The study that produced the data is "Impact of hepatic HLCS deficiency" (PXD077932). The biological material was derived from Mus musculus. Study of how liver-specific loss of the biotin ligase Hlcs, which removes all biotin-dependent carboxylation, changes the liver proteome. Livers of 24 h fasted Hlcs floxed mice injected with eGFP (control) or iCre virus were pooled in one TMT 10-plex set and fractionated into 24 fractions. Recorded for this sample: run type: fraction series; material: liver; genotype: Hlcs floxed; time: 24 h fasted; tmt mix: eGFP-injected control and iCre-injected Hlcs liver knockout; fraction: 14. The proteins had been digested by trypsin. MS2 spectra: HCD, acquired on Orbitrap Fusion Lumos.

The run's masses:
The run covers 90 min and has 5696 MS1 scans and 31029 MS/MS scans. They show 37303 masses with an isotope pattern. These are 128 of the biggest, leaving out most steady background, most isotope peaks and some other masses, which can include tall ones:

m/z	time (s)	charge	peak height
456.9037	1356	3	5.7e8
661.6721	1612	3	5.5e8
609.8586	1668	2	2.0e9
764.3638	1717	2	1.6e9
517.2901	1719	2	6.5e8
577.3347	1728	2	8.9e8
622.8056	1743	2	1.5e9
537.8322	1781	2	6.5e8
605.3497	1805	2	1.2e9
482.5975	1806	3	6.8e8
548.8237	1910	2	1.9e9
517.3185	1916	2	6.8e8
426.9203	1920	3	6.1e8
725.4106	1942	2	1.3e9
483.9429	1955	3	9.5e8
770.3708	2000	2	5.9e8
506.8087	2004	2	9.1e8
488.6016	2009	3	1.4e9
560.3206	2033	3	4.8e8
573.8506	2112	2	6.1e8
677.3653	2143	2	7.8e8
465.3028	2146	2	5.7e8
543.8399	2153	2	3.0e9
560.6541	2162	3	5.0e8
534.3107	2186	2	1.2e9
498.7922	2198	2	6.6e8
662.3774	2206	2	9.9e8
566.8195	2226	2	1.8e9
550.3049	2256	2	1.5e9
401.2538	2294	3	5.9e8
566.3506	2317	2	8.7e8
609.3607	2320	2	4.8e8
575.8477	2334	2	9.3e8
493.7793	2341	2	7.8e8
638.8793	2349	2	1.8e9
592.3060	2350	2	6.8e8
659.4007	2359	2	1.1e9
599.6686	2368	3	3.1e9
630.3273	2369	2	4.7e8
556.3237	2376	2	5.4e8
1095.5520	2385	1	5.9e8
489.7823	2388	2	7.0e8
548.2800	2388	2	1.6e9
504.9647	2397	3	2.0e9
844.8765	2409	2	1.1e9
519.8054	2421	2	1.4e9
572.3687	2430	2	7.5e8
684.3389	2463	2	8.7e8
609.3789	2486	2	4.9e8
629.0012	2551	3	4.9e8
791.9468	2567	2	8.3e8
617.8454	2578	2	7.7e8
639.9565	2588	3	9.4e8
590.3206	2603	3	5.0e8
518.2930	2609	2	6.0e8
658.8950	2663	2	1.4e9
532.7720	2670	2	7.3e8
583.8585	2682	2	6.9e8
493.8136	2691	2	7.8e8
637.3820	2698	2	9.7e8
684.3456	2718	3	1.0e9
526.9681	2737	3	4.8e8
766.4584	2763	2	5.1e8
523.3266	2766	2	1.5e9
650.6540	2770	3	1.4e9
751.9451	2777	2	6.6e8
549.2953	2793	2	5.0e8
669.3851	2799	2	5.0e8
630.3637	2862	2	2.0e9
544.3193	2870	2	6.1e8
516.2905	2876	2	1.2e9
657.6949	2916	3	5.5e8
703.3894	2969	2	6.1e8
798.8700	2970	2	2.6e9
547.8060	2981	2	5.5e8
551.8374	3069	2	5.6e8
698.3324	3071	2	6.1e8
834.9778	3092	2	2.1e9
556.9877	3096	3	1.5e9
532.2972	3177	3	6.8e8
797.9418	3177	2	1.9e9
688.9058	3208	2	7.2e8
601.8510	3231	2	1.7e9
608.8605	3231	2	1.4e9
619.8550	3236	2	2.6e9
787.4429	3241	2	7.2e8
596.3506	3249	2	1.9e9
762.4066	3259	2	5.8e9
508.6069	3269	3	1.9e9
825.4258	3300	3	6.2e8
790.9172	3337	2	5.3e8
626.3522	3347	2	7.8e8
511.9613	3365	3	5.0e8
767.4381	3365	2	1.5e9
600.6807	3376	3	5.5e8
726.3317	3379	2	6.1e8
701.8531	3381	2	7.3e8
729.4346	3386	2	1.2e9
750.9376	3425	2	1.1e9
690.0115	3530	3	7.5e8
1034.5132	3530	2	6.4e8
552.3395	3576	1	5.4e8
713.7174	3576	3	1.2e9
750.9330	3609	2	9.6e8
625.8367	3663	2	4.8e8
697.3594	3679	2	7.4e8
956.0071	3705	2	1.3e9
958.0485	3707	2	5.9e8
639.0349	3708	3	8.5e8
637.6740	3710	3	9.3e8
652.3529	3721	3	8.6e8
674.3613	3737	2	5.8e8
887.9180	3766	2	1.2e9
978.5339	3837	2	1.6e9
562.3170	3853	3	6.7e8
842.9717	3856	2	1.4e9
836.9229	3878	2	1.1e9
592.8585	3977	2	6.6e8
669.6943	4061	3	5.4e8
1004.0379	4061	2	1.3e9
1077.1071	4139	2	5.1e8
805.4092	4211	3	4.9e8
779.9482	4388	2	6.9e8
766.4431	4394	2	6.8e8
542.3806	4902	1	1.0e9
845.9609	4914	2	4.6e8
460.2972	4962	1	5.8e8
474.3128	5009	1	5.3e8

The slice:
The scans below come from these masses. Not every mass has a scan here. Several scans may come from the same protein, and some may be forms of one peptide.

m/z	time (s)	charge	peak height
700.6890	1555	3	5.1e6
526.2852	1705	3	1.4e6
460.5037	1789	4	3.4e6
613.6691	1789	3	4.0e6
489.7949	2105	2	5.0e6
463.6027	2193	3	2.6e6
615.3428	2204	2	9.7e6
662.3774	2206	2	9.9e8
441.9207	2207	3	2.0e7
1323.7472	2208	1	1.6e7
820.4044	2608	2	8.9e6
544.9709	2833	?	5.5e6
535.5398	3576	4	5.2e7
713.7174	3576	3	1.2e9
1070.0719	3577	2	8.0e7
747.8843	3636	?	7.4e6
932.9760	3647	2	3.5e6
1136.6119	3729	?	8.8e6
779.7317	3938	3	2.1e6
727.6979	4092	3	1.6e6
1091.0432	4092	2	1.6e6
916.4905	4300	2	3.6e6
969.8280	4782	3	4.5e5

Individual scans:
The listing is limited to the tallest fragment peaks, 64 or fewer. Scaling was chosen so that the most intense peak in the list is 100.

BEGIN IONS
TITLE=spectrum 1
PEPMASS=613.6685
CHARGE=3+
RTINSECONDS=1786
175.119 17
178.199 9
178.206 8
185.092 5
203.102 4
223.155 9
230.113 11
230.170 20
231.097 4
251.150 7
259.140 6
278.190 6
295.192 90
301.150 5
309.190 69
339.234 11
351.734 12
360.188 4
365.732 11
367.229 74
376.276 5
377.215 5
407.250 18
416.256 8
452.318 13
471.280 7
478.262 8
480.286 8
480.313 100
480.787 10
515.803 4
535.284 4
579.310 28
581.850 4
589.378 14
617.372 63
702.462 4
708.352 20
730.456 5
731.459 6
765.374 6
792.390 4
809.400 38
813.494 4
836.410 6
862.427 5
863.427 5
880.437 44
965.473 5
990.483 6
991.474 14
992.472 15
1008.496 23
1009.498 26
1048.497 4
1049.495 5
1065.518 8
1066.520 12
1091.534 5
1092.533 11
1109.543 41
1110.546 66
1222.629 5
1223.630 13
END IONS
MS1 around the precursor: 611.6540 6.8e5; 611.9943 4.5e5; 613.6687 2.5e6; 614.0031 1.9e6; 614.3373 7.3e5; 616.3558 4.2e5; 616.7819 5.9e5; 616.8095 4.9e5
Peak annotations: 175.119 [y1 +R], 377.215 [y3 +TT], 478.262 [y4 +T], 579.310 [y5 +T], 708.352 [y6 +E], 809.400 [y7 +T], 880.437 [y8 +A], 1008.496 [y9 +Q], 1109.543 [y10 +T], 1222.629 [y11 +I], 367.229 [b1 +[+229.1629]-H], 480.313 [b2 +I], 617.372 [b3 +H], 309.190 [b3^2+], 730.456 [b4 +I], 365.732 [b4^2+], 416.256 [b5^2+ +T], 480.286 [b6^2+ +Q], 515.803 [b7^2+ +A], 259.140 [y2-17], 360.188 [y3-17], 862.427 [y8-18], 990.483 [y9-18], 991.474 [y9-17], 1091.534 [y10-18], 813.494 [b5-18], 407.250 [b5-18^2+], 471.280 [b6-18^2+], 339.234 [a1], 452.318 [a2], 589.378 [a3], 702.462 [a4], 185.092 [internal TT-18], 203.102 [internal TT], 223.155 [internal IH-28], 230.113 [internal TQ], 231.097 [internal TE], 251.150 [internal IH], 301.150 [internal TQA], 230.170 [tag ion], 863.427 [y8-18 13C], 992.472 [y9-17 13C], 1009.498 [y9 13C]
Leading candidate: [+229.1629]-HIHITQATETTTTR
Estimated probability: 0.99
From: Clathrin interactor 1 (Clint1, Q99KN9)

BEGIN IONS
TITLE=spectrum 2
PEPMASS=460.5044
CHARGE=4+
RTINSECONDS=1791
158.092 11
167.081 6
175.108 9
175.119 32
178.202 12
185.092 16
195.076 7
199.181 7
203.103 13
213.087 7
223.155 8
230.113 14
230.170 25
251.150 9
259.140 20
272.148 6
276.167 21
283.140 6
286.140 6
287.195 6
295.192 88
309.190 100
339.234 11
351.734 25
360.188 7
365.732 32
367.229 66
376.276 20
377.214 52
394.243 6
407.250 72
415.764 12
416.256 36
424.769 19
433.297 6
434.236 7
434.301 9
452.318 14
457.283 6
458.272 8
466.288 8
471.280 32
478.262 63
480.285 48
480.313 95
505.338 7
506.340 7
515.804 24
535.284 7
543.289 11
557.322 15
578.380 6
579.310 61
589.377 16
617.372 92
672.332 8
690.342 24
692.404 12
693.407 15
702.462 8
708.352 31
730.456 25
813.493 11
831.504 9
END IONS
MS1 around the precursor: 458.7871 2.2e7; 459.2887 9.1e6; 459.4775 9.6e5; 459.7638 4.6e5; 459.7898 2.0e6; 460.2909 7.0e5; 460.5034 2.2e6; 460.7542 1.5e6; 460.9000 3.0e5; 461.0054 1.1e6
The same neutral mass as scan 1, at another charge and at about the same time. Recurring here: that scan's b5^2+, b6^2+, b7^2+, y1, y3, y4, y5 and y6.
Peak annotations: 175.119 [y1 +R], 276.167 [y2 +T], 377.214 [y3 +T], 478.262 [y4 +T], 579.310 [y5 +T], 708.352 [y6 +E], 367.229 [b1 +[+229.1629]-H], 480.313 [b2 +I], 617.372 [b3 +H], 309.190 [b3^2+], 730.456 [b4 +I], 365.732 [b4^2+], 831.504 [b5 +T], 416.256 [b5^2+], 480.285 [b6^2+ +Q], 515.804 [b7^2+ +A], 158.092 [y1-17], 259.140 [y2-17], 360.188 [y3-17], 690.342 [y6-18], 813.493 [b5-18], 407.250 [b5-18^2+], 471.280 [b6-18^2+], 557.322 [b8-18^2+], 339.234 [a1], 452.318 [a2], 589.377 [a3], 702.462 [a4], 175.108 [internal TT-28], 185.092 [internal TT-18], 203.103 [internal TT], 223.155 [internal IH-28], 230.113 [internal TQ], 251.150 [internal IH], 230.170 [tag ion]
Leading candidate: [+229.1629]-HIHITQATETTTTR
Estimated probability: 0.99
From: Clathrin interactor 1 (Clint1, Q99KN9)

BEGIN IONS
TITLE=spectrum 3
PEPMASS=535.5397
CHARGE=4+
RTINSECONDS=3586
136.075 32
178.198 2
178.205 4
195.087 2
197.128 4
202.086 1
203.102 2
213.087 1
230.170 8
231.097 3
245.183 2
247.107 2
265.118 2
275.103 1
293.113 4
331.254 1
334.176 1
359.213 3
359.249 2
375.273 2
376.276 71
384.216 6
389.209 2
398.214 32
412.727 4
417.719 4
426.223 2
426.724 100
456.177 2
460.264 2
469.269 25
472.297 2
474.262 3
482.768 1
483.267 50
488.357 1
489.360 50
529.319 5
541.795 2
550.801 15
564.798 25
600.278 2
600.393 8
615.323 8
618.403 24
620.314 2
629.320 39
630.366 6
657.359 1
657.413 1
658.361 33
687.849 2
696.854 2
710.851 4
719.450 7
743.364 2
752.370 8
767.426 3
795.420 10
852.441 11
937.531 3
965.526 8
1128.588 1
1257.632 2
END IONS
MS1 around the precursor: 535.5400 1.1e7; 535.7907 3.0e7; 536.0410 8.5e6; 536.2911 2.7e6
Peak annotations: 376.276 [y1 +K[+229.1629]], 489.360 [y2 +L], 245.183 [y2^2+], 618.403 [y3 +E], 719.450 [y4 +T], 359.213 [b1 +[+229.1629]-E], 472.297 [b2 +L], 529.319 [b3 +G], 658.361 [b4 +E], 795.420 [b5 +H], 398.214 [b5^2+], 852.441 [b6 +G], 426.724 [b6^2+], 965.526 [b7 +L], 483.267 [b7^2+], 1128.588 [b8 +Y], 564.798 [b8^2+], 1257.632 [b9 +E], 629.320 [b9^2+], 710.851 [b10^2+ +Y], 359.249 [y1-17], 600.393 [y3-18], 389.209 [b5-18^2+], 417.719 [b6-18^2+], 474.262 [b7-18^2+], 620.314 [b9-18^2+], 752.370 [b11-18^2+], 630.366 [a4], 767.426 [a5], 937.531 [a7], 195.087 [internal HG], 203.102 [internal TE-28], 213.087 [internal TE-18], 231.097 [internal TE], 247.107 [internal YT-18], 265.118 [internal YT], 275.103 [internal YE-18], 293.113 [internal YE], 334.176 [internal GLY], 456.177 [internal YEY], 136.075 [immonium Y], 230.170 [tag ion]
Leading candidate: [+229.1629]-ELGEHGLYEYTELK[+229.1629]
Estimated probability: 0.99
From: Aldehyde dehydrogenase 1A1 (Aldh1a1, P24549) (or a close relative)

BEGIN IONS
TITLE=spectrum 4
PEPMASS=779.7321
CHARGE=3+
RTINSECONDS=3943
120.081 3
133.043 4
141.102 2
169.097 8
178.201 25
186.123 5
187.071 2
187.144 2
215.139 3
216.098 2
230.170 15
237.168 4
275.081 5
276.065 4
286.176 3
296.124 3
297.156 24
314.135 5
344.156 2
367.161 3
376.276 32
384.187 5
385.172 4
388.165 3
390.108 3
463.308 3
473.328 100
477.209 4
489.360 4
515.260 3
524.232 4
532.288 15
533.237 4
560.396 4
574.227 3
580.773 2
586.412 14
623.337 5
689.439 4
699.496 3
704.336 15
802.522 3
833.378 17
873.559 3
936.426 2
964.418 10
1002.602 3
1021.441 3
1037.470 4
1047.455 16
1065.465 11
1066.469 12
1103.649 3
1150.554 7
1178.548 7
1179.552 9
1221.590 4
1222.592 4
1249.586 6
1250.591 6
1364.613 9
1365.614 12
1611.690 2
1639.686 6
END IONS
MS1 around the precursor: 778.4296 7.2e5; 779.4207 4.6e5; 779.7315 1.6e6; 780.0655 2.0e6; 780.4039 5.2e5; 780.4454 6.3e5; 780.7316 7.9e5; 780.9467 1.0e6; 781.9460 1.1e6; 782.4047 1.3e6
Peak annotations: 376.276 [y1 +K[+229.1629]], 473.328 [y2 +P], 237.168 [y2^2+], 586.412 [y3 +L], 699.496 [y4 +L], 532.288 [b4], 704.336 [b6 +GD], 833.378 [b7 +E], 964.418 [b8 +M], 1065.465 [b9 +T], 533.237 [b9^2+], 1178.548 [b10 +L], 1249.586 [b11 +A], 1364.613 [b12 +D], 515.260 [b4-17], 344.156 [b6-17^2+], 1047.455 [b9-18], 524.232 [b9-18^2+], 580.773 [b10-18^2+], 936.426 [a8], 1037.470 [a9], 1150.554 [a10], 1221.590 [a11], 187.071 [internal AD], 187.144 [internal TL-28], 215.139 [internal TL], 275.081 [internal C[+57.0215]N], 276.065 [internal DC[+57.0215]], 286.176 [internal TLA], 388.165 [internal C[+57.0215]NL], 390.108 [internal DC[+57.0215]N], 120.081 [immonium F], 133.043 [immonium C(cam)], 230.170 [tag ion], 1066.469 [b9 13C], 1179.552 [b10 13C], 1222.592 [a11 13C], 1250.591 [b11 13C], 1365.614 [b12 13C]
Leading candidate: RFLDGDEMTLADC[+57.0215]NLLPK[+229.1629]
Estimated probability: 0.99
From: Chloride intracellular channel protein 4 (Clic4, Q9QYB1)

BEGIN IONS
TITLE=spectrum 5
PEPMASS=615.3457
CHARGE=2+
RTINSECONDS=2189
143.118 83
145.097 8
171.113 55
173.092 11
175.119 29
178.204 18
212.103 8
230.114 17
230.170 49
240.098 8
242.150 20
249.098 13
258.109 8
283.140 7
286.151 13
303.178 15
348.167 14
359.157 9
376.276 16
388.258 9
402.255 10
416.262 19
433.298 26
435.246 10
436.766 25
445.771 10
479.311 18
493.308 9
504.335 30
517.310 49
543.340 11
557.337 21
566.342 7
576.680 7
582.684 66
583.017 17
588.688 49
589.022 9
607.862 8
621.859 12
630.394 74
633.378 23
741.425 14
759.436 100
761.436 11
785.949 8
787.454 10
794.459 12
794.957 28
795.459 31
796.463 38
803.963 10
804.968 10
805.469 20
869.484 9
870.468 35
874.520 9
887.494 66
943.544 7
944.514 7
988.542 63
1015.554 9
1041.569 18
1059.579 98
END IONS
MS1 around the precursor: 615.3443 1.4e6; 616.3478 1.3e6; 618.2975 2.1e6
Peak annotations: 175.119 [y1 +R], 303.178 [y2 +Q], 416.262 [y3 +L], 517.310 [y4 +T], 630.394 [y5 +L], 759.436 [y6 +E], 887.494 [y7 +Q], 988.542 [y8 +T], 1059.579 [y9 +A], 171.113 [b2 +AV], 242.150 [b3 +A], 286.151 [y2-17], 741.425 [y6-18], 869.484 [y7-18], 870.468 [y7-17], 435.246 [y7-18^2+], 1041.569 [y9-18], 143.118 [a2], 145.097 [internal AT-28], 173.092 [internal AT], 212.103 [internal TQ-18], 230.114 [internal TQ], 240.098 [internal QE-18], 258.109 [internal QE], 359.157 [internal TQE]
Leading candidate: AVATQELTLQR
Estimated probability: 0.99
From: Activator of 90 kDa heat shock protein ATPase homolog 2 (Ahsa2, Q8N9S3)

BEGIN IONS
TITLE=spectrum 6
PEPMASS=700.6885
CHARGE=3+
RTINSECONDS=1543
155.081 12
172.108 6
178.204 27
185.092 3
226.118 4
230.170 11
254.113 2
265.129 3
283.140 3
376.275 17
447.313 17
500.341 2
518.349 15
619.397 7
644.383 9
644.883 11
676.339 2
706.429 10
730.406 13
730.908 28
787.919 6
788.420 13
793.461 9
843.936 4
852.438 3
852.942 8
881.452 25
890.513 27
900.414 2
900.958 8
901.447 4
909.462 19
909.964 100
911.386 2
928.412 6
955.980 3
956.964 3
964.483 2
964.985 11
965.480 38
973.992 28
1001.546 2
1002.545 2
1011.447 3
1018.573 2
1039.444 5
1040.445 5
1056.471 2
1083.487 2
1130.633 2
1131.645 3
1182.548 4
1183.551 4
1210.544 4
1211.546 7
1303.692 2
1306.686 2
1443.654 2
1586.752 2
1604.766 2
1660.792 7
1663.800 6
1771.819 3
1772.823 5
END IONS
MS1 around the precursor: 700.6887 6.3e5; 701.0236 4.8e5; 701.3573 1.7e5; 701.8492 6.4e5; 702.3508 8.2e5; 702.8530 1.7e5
Peak annotations: 376.275 [y1 +K[+229.1629]], 447.313 [y2 +A], 518.349 [y3 +A], 619.397 [y4 +T], 706.429 [y5 +S], 793.461 [y6 +S], 890.513 [y7 +P], 1018.573 [y8 +Q], 644.383 [y10^2+ +RL], 730.406 [y12^2+ +GD], 787.919 [y13^2+ +D], 852.438 [y14^2+ +E], 909.462 [y16^2+ +GG], 155.081 [b2 +GP], 283.140 [b3 +Q], 1210.544 [b12], 500.341 [y3-18], 1001.546 [y8-17], 964.483 [y17-18^2+], 964.985 [y17-17^2+], 265.129 [b3-18], 1182.548 [a12], 230.170 [tag ion], 644.883 [y10^2+ 13C], 1002.545 [y8-17 13C], 1183.551 [a12 13C]
Leading candidate: GPQGGEDGDRLQPSSTAAK[+229.1629]
Estimated probability: 0.99
From: Corrinoid adenosyltransferase MMAB (Mmab, Q9D273)

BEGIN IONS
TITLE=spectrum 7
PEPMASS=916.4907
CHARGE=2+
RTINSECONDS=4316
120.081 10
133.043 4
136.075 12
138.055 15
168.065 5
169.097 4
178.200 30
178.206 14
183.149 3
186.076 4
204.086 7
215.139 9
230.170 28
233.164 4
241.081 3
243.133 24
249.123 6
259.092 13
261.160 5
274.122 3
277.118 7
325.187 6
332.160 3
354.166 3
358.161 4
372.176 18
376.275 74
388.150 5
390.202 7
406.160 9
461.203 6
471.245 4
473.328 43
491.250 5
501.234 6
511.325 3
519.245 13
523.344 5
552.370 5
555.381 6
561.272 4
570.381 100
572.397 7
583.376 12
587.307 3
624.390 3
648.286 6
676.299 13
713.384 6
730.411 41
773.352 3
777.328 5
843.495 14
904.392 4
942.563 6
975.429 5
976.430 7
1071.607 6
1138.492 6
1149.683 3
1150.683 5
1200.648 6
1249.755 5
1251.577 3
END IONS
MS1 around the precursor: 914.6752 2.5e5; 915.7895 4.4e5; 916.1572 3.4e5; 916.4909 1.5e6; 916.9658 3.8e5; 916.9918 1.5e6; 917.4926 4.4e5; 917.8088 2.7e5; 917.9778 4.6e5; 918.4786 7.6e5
Peak annotations: 376.275 [y1 +K[+229.1629]], 473.328 [y2 +P], 570.381 [y3 +P], 730.411 [y4 +C[+57.0215]], 843.495 [y5 +L], 942.563 [y6 +V], 1071.607 [y7 +E], 1200.648 [y8 +E], 243.133 [b2 +IE], 372.176 [b3 +E], 519.245 [b4 +F], 552.370 [y3-18], 713.384 [y4-17], 354.166 [b3-18], 501.234 [b4-18], 215.139 [a2], 491.250 [a4], 233.164 [internal FL-28], 241.081 [internal EE-18], 249.123 [internal EF-28], 259.092 [internal EE], 261.160 [internal FL], 274.122 [internal LC[+57.0215]], 277.118 [internal EF], 358.161 [internal EEV], 388.150 [internal EEF-18], 390.202 [internal EFL], 406.160 [internal EEF], 471.245 [internal LEEV], 120.081 [immonium F], 133.043 [immonium C(cam)], 230.170 [tag ion]
Leading candidate: IEEFLEEVLC[+57.0215]PPK[+229.1629]
Estimated probability: 0.99
From: Chloride intracellular channel protein 4 (Clic4, Q9QYB1)

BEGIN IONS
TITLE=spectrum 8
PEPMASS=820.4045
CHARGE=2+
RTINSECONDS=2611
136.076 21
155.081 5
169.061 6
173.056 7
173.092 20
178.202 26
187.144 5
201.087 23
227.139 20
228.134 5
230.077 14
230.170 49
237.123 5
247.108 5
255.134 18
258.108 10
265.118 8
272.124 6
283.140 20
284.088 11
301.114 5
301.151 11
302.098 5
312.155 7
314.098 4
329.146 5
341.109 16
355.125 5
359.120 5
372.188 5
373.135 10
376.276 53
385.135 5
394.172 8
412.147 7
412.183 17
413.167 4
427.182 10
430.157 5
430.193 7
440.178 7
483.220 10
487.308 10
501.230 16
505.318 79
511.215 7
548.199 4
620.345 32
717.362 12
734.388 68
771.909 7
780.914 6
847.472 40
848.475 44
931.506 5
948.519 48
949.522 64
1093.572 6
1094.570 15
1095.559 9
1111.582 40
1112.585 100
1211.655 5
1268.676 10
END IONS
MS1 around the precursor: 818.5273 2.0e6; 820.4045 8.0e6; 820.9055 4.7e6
Peak annotations: 376.276 [y1 +K[+229.1629]], 505.318 [y2 +E], 620.345 [y3 +D], 734.388 [y4 +N], 847.472 [y5 +L], 948.519 [y6 +T], 1111.582 [y7 +Y], 201.087 [b2 +AE], 258.108 [b3 +G], 373.135 [b4 +D], 430.157 [b5 +G], 487.308 [y2-18], 717.362 [y4-17], 1093.572 [y7-18], 355.125 [b4-18], 412.147 [b5-18], 511.215 [b6-18], 173.092 [a2], 173.056 [internal GD], 228.134 [internal LN], 230.077 [internal ND], 237.123 [internal YT-28], 247.108 [internal YT-18], 265.118 [internal YT], 272.124 [internal DGV], 284.088 [internal EGD-18], 302.098 [internal EGD], 329.146 [internal GDGV], 341.109 [internal NDE-18], 359.120 [internal NDE], 136.076 [immonium Y], 230.170 [tag ion], 848.475 [y5 13C]
Leading candidate: AEGDGVYTLNDEK[+229.1629]
Estimated probability: 0.99
From: Haptoglobin (Hp, Q61646)

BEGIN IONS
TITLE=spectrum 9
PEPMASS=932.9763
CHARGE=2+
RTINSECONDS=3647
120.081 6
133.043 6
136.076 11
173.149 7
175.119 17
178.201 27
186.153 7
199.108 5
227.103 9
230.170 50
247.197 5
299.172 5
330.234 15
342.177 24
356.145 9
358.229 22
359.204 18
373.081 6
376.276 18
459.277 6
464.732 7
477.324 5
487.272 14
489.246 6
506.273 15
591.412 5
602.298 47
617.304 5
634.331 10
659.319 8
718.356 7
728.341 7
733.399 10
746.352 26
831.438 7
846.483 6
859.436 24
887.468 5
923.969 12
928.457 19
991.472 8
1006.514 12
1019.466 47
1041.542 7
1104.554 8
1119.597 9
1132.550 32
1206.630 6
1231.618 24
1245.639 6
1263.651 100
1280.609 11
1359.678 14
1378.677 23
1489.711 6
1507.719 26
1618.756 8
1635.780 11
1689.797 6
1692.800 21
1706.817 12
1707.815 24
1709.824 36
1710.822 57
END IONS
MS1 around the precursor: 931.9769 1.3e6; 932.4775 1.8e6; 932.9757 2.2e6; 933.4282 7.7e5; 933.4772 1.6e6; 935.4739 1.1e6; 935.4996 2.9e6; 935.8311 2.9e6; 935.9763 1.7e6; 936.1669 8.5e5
Peak annotations: 175.119 [y1 +R], 359.204 [y3 +PS], 506.273 [y4 +F], 634.331 [y5 +Q], 733.399 [y6 +V], 846.483 [y7 +L], 1006.514 [y8 +C[+57.0215]], 1119.597 [y9 +L], 1206.630 [y10 +S], 1263.651 [y11 +G], 1378.677 [y12 +D], 1507.719 [y13 +E], 358.229 [b1 +[+229.1629]-Q], 487.272 [b2 +E], 602.298 [b3 +D], 659.319 [b4 +G], 746.352 [b5 +S], 859.436 [b6 +L], 1019.466 [b7 +C[+57.0215]], 1132.550 [b8 +L], 1231.618 [b9 +V], 1359.678 [b10 +Q], 342.177 [y3-17], 489.246 [y4-17], 617.304 [y5-17], 1245.639 [y11-18], 728.341 [b5-18], 1489.711 [b11-17], 330.234 [a1], 459.277 [a2], 718.356 [a5], 831.438 [a6], 991.472 [a7], 1104.554 [a8], 923.969 [precursor-18^2+], 120.081 [immonium F], 133.043 [immonium C(cam)], 230.170 [tag ion]
Leading candidate: [+229.1629]-QEDGSLC[+57.0215]LVQFPSR
Estimated probability: 0.99
From: Signal recognition particle 19 kDa protein (Srp19, Q9D7A6)

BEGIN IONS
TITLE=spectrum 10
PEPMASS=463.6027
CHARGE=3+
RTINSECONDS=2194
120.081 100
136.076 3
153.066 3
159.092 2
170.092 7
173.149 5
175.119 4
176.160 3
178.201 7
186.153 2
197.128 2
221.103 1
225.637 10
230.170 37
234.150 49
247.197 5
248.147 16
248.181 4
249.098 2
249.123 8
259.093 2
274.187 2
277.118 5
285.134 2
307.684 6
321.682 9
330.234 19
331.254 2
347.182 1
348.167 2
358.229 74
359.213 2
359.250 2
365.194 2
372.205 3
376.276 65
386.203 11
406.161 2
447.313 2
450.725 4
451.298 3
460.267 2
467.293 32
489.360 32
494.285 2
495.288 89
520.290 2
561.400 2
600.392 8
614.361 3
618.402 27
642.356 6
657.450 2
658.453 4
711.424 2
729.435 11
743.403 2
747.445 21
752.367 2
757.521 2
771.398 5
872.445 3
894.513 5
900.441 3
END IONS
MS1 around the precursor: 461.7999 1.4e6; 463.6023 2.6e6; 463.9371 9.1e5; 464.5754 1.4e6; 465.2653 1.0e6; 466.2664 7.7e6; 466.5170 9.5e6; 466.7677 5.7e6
Peak annotations: 376.276 [y1 +K[+229.1629]], 489.360 [y2 +I], 618.402 [y3 +E], 747.445 [y4 +E], 894.513 [y5 +F], 358.229 [b1 +[+229.1629]-Q], 495.288 [b2 +H], 248.147 [b2^2+], 642.356 [b3 +F], 321.682 [b3^2+], 771.398 [b4 +E], 386.203 [b4^2+], 900.441 [b5 +E], 450.725 [b5^2+], 359.250 [y1-17], 600.392 [y3-18], 729.435 [y4-18], 330.234 [a1], 467.293 [a2], 614.361 [a3], 743.403 [a4], 872.445 [a5], 249.123 [internal FE-28], 259.093 [internal EE], 277.118 [internal FE], 285.134 [internal HF], 406.161 [internal FEE], 120.081 [immonium F], 230.170 [tag ion]
Leading candidate: [+229.1629]-QHFEEIK[+229.1629]
Estimated probability: 0.99
From: Activator of 90 kDa heat shock protein ATPase homolog 2 (Ahsa2, Q8N9S3)

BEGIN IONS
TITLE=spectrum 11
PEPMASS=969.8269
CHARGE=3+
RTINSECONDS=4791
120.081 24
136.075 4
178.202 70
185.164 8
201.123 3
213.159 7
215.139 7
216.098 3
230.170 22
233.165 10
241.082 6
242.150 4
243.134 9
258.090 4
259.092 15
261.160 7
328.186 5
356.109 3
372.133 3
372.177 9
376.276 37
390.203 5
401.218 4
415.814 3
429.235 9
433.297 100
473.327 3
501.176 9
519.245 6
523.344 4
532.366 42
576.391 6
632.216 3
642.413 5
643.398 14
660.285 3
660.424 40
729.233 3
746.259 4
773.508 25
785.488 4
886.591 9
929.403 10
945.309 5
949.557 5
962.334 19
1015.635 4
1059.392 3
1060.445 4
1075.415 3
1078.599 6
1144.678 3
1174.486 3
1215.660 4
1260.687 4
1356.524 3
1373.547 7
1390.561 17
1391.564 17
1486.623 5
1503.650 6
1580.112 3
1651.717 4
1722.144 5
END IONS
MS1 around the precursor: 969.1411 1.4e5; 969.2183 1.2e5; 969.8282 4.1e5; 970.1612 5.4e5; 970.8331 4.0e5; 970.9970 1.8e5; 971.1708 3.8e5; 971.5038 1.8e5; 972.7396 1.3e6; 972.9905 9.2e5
Peak annotations: 376.276 [y1 +K[+229.1629]], 433.297 [y2 +G], 532.366 [y3 +V], 660.424 [y4 +Q], 773.508 [y5 +I], 886.591 [y6 +I], 1015.635 [y7 +E], 1144.678 [y8 +E], 213.159 [b2 +IV], 328.186 [b3 +D], 429.235 [b4 +T], 929.403 [b8], 1060.445 [b9 +M], 1174.486 [b10 +N], 1390.561 [b12 +TD], 1503.650 [b13 +I], 642.413 [y4-18], 643.398 [y4-17], 1486.623 [b13-17], 185.164 [a2], 215.139 [internal LE-28], 216.098 [internal NT], 233.165 [internal IF-28], 241.082 [internal EE-18], 242.150 [internal IQ], 243.134 [internal LE], 258.090 [internal PC[+57.0215]], 259.092 [internal EE], 261.160 [internal IF], 372.133 [internal PC[+57.0215]N], 372.177 [internal LEE], 390.203 [internal FLE], 501.176 [internal PC[+57.0215]NE], 519.245 [internal FLEE], 632.216 [internal PC[+57.0215]NEM], 746.259 [internal PC[+57.0215]NEMN], 120.081 [immonium F], 230.170 [tag ion], 1391.564 [b12 13C]
Leading candidate: IVDTPC[+57.0215]NEMNTDIFLEEIIQVGK[+229.1629]
Estimated probability: 0.99
From: Probable aminopeptidase NPEPL1 (Npepl1, Q6NSR8)

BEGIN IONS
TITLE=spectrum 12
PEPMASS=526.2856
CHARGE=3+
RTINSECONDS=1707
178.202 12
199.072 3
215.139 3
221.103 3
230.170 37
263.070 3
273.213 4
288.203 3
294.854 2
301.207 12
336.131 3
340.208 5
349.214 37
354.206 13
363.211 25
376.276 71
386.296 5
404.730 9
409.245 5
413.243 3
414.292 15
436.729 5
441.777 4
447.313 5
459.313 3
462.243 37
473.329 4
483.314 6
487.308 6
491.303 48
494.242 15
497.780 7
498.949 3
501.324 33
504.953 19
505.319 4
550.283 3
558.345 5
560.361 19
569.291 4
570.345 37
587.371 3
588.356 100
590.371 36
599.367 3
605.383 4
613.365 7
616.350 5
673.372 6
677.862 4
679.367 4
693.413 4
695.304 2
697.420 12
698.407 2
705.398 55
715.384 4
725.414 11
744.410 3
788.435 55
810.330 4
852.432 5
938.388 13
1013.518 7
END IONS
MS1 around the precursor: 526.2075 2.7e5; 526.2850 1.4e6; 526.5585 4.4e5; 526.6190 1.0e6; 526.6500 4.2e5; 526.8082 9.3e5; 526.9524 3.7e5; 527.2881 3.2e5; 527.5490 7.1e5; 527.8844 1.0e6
Peak annotations: 376.276 [y1 +K[+229.1629]], 491.303 [y2 +D], 590.371 [y3 +V], 705.398 [y4 +D], 852.432 [y5 +M[+15.9949]], 301.207 [b1 +[+229.1629]-A], 414.292 [b2 +I], 501.324 [b3 +S], 588.356 [b4 +S], 725.414 [b5 +H], 363.211 [b5^2+], 436.729 [b6^2+ +M[+15.9949]], 494.242 [b7^2+ +D], 788.435 [y5-64], 483.314 [b3-18], 570.345 [b4-18], 354.206 [b5-18^2+], 273.213 [a1], 386.296 [a2], 473.329 [a3], 560.361 [a4], 697.420 [a5], 504.953 [precursor-64^3+], 263.070 [internal M[+15.9949]D], 230.170 [tag ion]
Leading candidate: [+229.1629]-AISSHM[+15.9949]DVDK[+229.1629]
Estimated probability: 0.99
From: Aldehyde dehydrogenase 1A1 (Aldh1a1, P24549)

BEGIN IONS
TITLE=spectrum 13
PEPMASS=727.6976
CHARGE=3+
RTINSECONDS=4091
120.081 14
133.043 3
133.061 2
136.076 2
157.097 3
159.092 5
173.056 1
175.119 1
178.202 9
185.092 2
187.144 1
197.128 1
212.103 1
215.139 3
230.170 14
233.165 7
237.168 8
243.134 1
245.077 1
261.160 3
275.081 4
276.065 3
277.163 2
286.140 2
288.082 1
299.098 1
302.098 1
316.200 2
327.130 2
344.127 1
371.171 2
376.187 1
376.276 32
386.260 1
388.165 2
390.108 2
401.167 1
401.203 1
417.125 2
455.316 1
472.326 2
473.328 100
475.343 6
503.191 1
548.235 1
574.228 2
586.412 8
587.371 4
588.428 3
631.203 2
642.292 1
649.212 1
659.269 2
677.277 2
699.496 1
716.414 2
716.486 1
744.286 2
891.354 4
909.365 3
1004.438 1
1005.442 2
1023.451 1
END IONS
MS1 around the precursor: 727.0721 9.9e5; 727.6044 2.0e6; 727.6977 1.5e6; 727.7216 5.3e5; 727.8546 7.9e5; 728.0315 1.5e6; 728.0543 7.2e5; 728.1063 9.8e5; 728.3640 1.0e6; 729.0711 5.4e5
Against scan 4, this peptide measures about 156.10 Da lighter. Shared peaks include that scan's y1, y2, y2^2+, y3 and y4. Moved by the same mass: that scan's b4 to 376.187 (b3 here), b6 to 548.235 (b5 here), b7 to 677.277 (b6 here), b9 to 909.365 (b8 here).
Peak annotations: 376.276 [y1 +K[+229.1629]], 473.328 [y2 +P], 237.168 [y2^2+], 586.412 [y3 +L], 699.496 [y4 +L], 261.160 [b2 +FL], 376.187 [b3 +D], 548.235 [b5 +GD], 677.277 [b6 +E], 909.365 [b8 +MT], 455.316 [y2-18], 659.269 [b6-18], 891.354 [b8-18], 1004.438 [b9-18], 233.165 [a2], 173.056 [internal DG], 187.144 [internal TL-28], 197.128 [internal TL-18], 215.139 [internal TL], 245.077 [internal DE], 275.081 [internal C[+57.0215]N], 276.065 [internal DC[+57.0215]], 286.140 [internal LDG], 288.082 [internal DGD], 302.098 [internal GDE], 388.165 [internal C[+57.0215]NL], 390.108 [internal DC[+57.0215]N], 401.167 [internal LDGD], 401.203 [internal TLAD], 417.125 [internal DGDE], 503.191 [internal DC[+57.0215]NL], 120.081 [immonium F], 133.043 [immonium C(cam)], 230.170 [tag ion]
Leading candidate: FLDGDEMTLADC[+57.0215]NLLPK[+229.1629]
Estimated probability: 0.99
From: Chloride intracellular channel protein 4 (Clic4, Q9QYB1)

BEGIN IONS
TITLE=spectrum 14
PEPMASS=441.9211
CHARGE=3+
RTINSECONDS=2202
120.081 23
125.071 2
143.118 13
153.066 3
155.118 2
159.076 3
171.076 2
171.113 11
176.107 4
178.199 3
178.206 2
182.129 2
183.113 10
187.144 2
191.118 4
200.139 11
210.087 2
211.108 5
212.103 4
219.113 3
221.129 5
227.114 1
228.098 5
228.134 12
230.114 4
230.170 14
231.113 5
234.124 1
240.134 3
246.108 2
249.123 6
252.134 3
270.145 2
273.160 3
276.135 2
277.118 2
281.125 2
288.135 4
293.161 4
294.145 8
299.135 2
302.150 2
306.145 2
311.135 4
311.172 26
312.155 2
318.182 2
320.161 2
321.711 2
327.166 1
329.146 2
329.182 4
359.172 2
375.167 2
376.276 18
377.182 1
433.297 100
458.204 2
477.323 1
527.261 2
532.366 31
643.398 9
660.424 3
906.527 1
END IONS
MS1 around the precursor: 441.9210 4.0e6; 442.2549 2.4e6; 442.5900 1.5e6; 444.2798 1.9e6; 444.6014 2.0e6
Peak annotations: 376.276 [y1 +K[+229.1629]], 433.297 [y2 +G], 532.366 [y3 +V], 660.424 [y4 +Q], 171.113 [b2 +VA], 318.182 [b3 +F], 643.398 [y4-17], 143.118 [a2], 159.076 [internal TG], 191.118 [internal AF-28], 200.139 [internal QV-28], 212.103 [internal TQ-18], 219.113 [internal AF], 221.129 [internal FT-28], 228.098 [internal TGS-18], 228.134 [internal QV], 230.114 [internal TQ], 231.113 [internal FT-18], 246.108 [internal TGS], 249.123 [internal FT], 288.135 [internal FTG-18], 302.150 [internal AFT-18], 306.145 [internal FTG], 311.172 [internal TQV-18], 320.161 [internal AFT], 329.182 [internal TQV], 377.182 [internal AFTG], 120.081 [immonium F], 230.170 [tag ion]
Leading candidate: VAFTGSTQVGK[+229.1629]
Estimated probability: 0.99
From: Aldehyde dehydrogenase 1A1 (Aldh1a1, P24549)

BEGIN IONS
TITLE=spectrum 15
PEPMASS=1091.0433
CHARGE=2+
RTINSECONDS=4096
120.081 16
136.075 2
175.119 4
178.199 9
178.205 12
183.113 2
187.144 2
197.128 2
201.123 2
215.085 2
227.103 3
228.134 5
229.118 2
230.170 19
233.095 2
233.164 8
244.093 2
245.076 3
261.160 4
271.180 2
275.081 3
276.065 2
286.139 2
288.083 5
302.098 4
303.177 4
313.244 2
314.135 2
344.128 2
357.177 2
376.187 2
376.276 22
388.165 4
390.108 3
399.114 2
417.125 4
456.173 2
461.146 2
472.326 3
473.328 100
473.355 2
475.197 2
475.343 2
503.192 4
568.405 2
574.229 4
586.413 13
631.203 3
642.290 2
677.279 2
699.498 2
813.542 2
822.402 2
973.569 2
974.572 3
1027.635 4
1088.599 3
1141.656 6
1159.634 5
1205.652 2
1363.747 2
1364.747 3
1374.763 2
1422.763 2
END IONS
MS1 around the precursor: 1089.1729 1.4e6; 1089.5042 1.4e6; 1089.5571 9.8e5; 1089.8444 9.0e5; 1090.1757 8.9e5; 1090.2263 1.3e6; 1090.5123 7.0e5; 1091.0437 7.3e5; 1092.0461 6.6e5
The same neutral mass as scan 13, at another charge and at about the same time. Shared peaks include that scan's b2, b3, b6, y1, y2, y3 and y4.
Peak annotations: 376.276 [y1 +K[+229.1629]], 473.328 [y2 +P], 586.413 [y3 +L], 699.498 [y4 +L], 813.542 [y5 +N], 973.569 [y6 +C[+57.0215]], 1088.599 [y7 +D], 1159.634 [y8 +A], 261.160 [b2 +FL], 376.187 [b3 +D], 677.279 [b6 +GDE], 568.405 [y3-18], 233.164 [a2], 201.123 [internal LD-28], 215.085 [internal MT-18], 228.134 [internal NL], 229.118 [internal LD], 233.095 [internal MT], 245.076 [internal DE], 275.081 [internal C[+57.0215]N], 276.065 [internal DC[+57.0215]], 286.139 [internal LDG], 288.083 [internal DGD], 302.098 [internal GDE], 388.165 [internal C[+57.0215]NL], 390.108 [internal DC[+57.0215]N], 417.125 [internal DGDE], 461.146 [internal ADC[+57.0215]N], 503.192 [internal DC[+57.0215]NL], 120.081 [immonium F], 230.170 [tag ion]
Leading candidate: FLDGDEMTLADC[+57.0215]NLLPK[+229.1629]
Estimated probability: 0.99
From: Chloride intracellular channel protein 4 (Clic4, Q9QYB1)

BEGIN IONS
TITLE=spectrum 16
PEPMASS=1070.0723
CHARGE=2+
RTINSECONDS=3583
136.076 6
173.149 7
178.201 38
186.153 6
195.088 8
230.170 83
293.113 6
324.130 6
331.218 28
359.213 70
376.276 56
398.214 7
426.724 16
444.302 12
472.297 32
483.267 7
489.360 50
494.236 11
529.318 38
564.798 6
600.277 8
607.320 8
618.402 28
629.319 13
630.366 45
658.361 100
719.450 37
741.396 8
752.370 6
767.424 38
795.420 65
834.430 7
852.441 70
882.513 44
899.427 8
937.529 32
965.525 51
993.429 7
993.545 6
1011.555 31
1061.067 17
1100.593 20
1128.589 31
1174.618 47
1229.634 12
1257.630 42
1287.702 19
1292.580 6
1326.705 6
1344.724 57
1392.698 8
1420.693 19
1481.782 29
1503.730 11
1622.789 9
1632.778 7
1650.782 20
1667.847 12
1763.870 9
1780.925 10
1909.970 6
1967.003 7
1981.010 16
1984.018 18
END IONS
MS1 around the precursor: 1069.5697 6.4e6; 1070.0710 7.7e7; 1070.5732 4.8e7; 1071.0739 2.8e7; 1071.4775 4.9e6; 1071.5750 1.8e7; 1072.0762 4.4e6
Same neutral mass as scan 3, in a different charge state and at about the same time. Recurring here: scan 3's b8, b8^2+, b9, b9^2+, y1, y2, y3 and y4.
Peak annotations: 376.276 [y1 +K[+229.1629]], 489.360 [y2 +L], 618.402 [y3 +E], 719.450 [y4 +T], 882.513 [y5 +Y], 1011.555 [y6 +E], 1174.618 [y7 +Y], 1287.702 [y8 +L], 1344.724 [y9 +G], 1481.782 [y10 +H], 741.396 [y10^2+], 1667.847 [y12 +GE], 834.430 [y12^2+], 1780.925 [y13 +L], 359.213 [b1 +[+229.1629]-E], 472.297 [b2 +L], 529.318 [b3 +G], 658.361 [b4 +E], 795.420 [b5 +H], 852.441 [b6 +G], 965.525 [b7 +L], 483.267 [b7^2+], 1128.589 [b8 +Y], 564.798 [b8^2+], 1257.630 [b9 +E], 629.319 [b9^2+], 1420.693 [b10 +Y], 1650.782 [b12 +TE], 1763.870 [b13 +L], 993.545 [y6-18], 1326.705 [y9-18], 1503.730 [b11-18], 752.370 [b11-18^2+], 1632.778 [b12-18], 331.218 [a1], 444.302 [a2], 630.366 [a4], 767.424 [a5], 937.529 [a7], 1100.593 [a8], 1229.634 [a9], 1392.698 [a10], 1622.789 [a12], 1061.067 [precursor-18^2+], 195.088 [internal HG], 293.113 [internal YE], 324.130 [internal GEH], 136.076 [immonium Y], 230.170 [tag ion]
Leading candidate: [+229.1629]-ELGEHGLYEYTELK[+229.1629]
Estimated probability: 0.99
From: Aldehyde dehydrogenase 1A1 (Aldh1a1, P24549) (or a close relative)

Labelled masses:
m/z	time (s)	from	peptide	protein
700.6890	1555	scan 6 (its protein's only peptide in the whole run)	GPQGGEDGDRLQPSSTAAK[+229.1629]	Mmab (rests on one peptide)
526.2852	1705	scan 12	[+229.1629]-AISSHM[+15.9949]DVDK[+229.1629]	Aldh1a1
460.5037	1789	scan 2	[+229.1629]-HIHITQATETTTTR	Clint1
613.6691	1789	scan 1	[+229.1629]-HIHITQATETTTTR	Clint1
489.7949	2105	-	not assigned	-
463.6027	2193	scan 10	[+229.1629]-QHFEEIK[+229.1629]	Ahsa2
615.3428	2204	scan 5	AVATQELTLQR	Ahsa2
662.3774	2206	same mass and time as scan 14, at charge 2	VAFTGSTQVGK[+229.1629]	Aldh1a1
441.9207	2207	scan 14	VAFTGSTQVGK[+229.1629]	Aldh1a1
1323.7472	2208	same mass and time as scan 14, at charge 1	VAFTGSTQVGK[+229.1629]	Aldh1a1
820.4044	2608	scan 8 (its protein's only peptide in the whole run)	AEGDGVYTLNDEK[+229.1629]	Hp (rests on one peptide)
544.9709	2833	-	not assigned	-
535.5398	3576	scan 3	[+229.1629]-ELGEHGLYEYTELK[+229.1629]	Aldh1a1 (or a close relative)
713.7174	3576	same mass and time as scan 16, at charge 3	[+229.1629]-ELGEHGLYEYTELK[+229.1629]	Aldh1a1 (or a close relative)
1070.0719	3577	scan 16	[+229.1629]-ELGEHGLYEYTELK[+229.1629]	Aldh1a1 (or a close relative)
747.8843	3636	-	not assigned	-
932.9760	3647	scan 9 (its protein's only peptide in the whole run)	[+229.1629]-QEDGSLC[+57.0215]LVQFPSR	Srp19 (rests on one peptide)
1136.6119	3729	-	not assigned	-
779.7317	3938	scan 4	RFLDGDEMTLADC[+57.0215]NLLPK[+229.1629]	Clic4
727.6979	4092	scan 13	FLDGDEMTLADC[+57.0215]NLLPK[+229.1629]	Clic4
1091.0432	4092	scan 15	FLDGDEMTLADC[+57.0215]NLLPK[+229.1629]	Clic4
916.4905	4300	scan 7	IEEFLEEVLC[+57.0215]PPK[+229.1629]	Clic4
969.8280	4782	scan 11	IVDTPC[+57.0215]NEMNTDIFLEEIIQVGK[+229.1629]	Npepl1

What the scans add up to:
- Scans 3, 12, 14 and 16: 3 peptides of Aldehyde dehydrogenase 1A1 (Aldh1a1, P24549). These scans cover residues 232-252 and 477-490 of its 501 residues. 1 of the peptides could also come from a close relative.
- Scans 4, 7, 13 and 15: 3 peptides of Chloride intracellular channel protein 4 (Clic4, Q9QYB1). These scans cover residues 91-103 and 177-194 of its 253 residues.
- Scans 5 and 10: 2 peptides of Activator of 90 kDa heat shock protein ATPase homolog 2 (Ahsa2, Q8N9S3). These scans cover residues 169-179 and 315-321 of its 331 residues.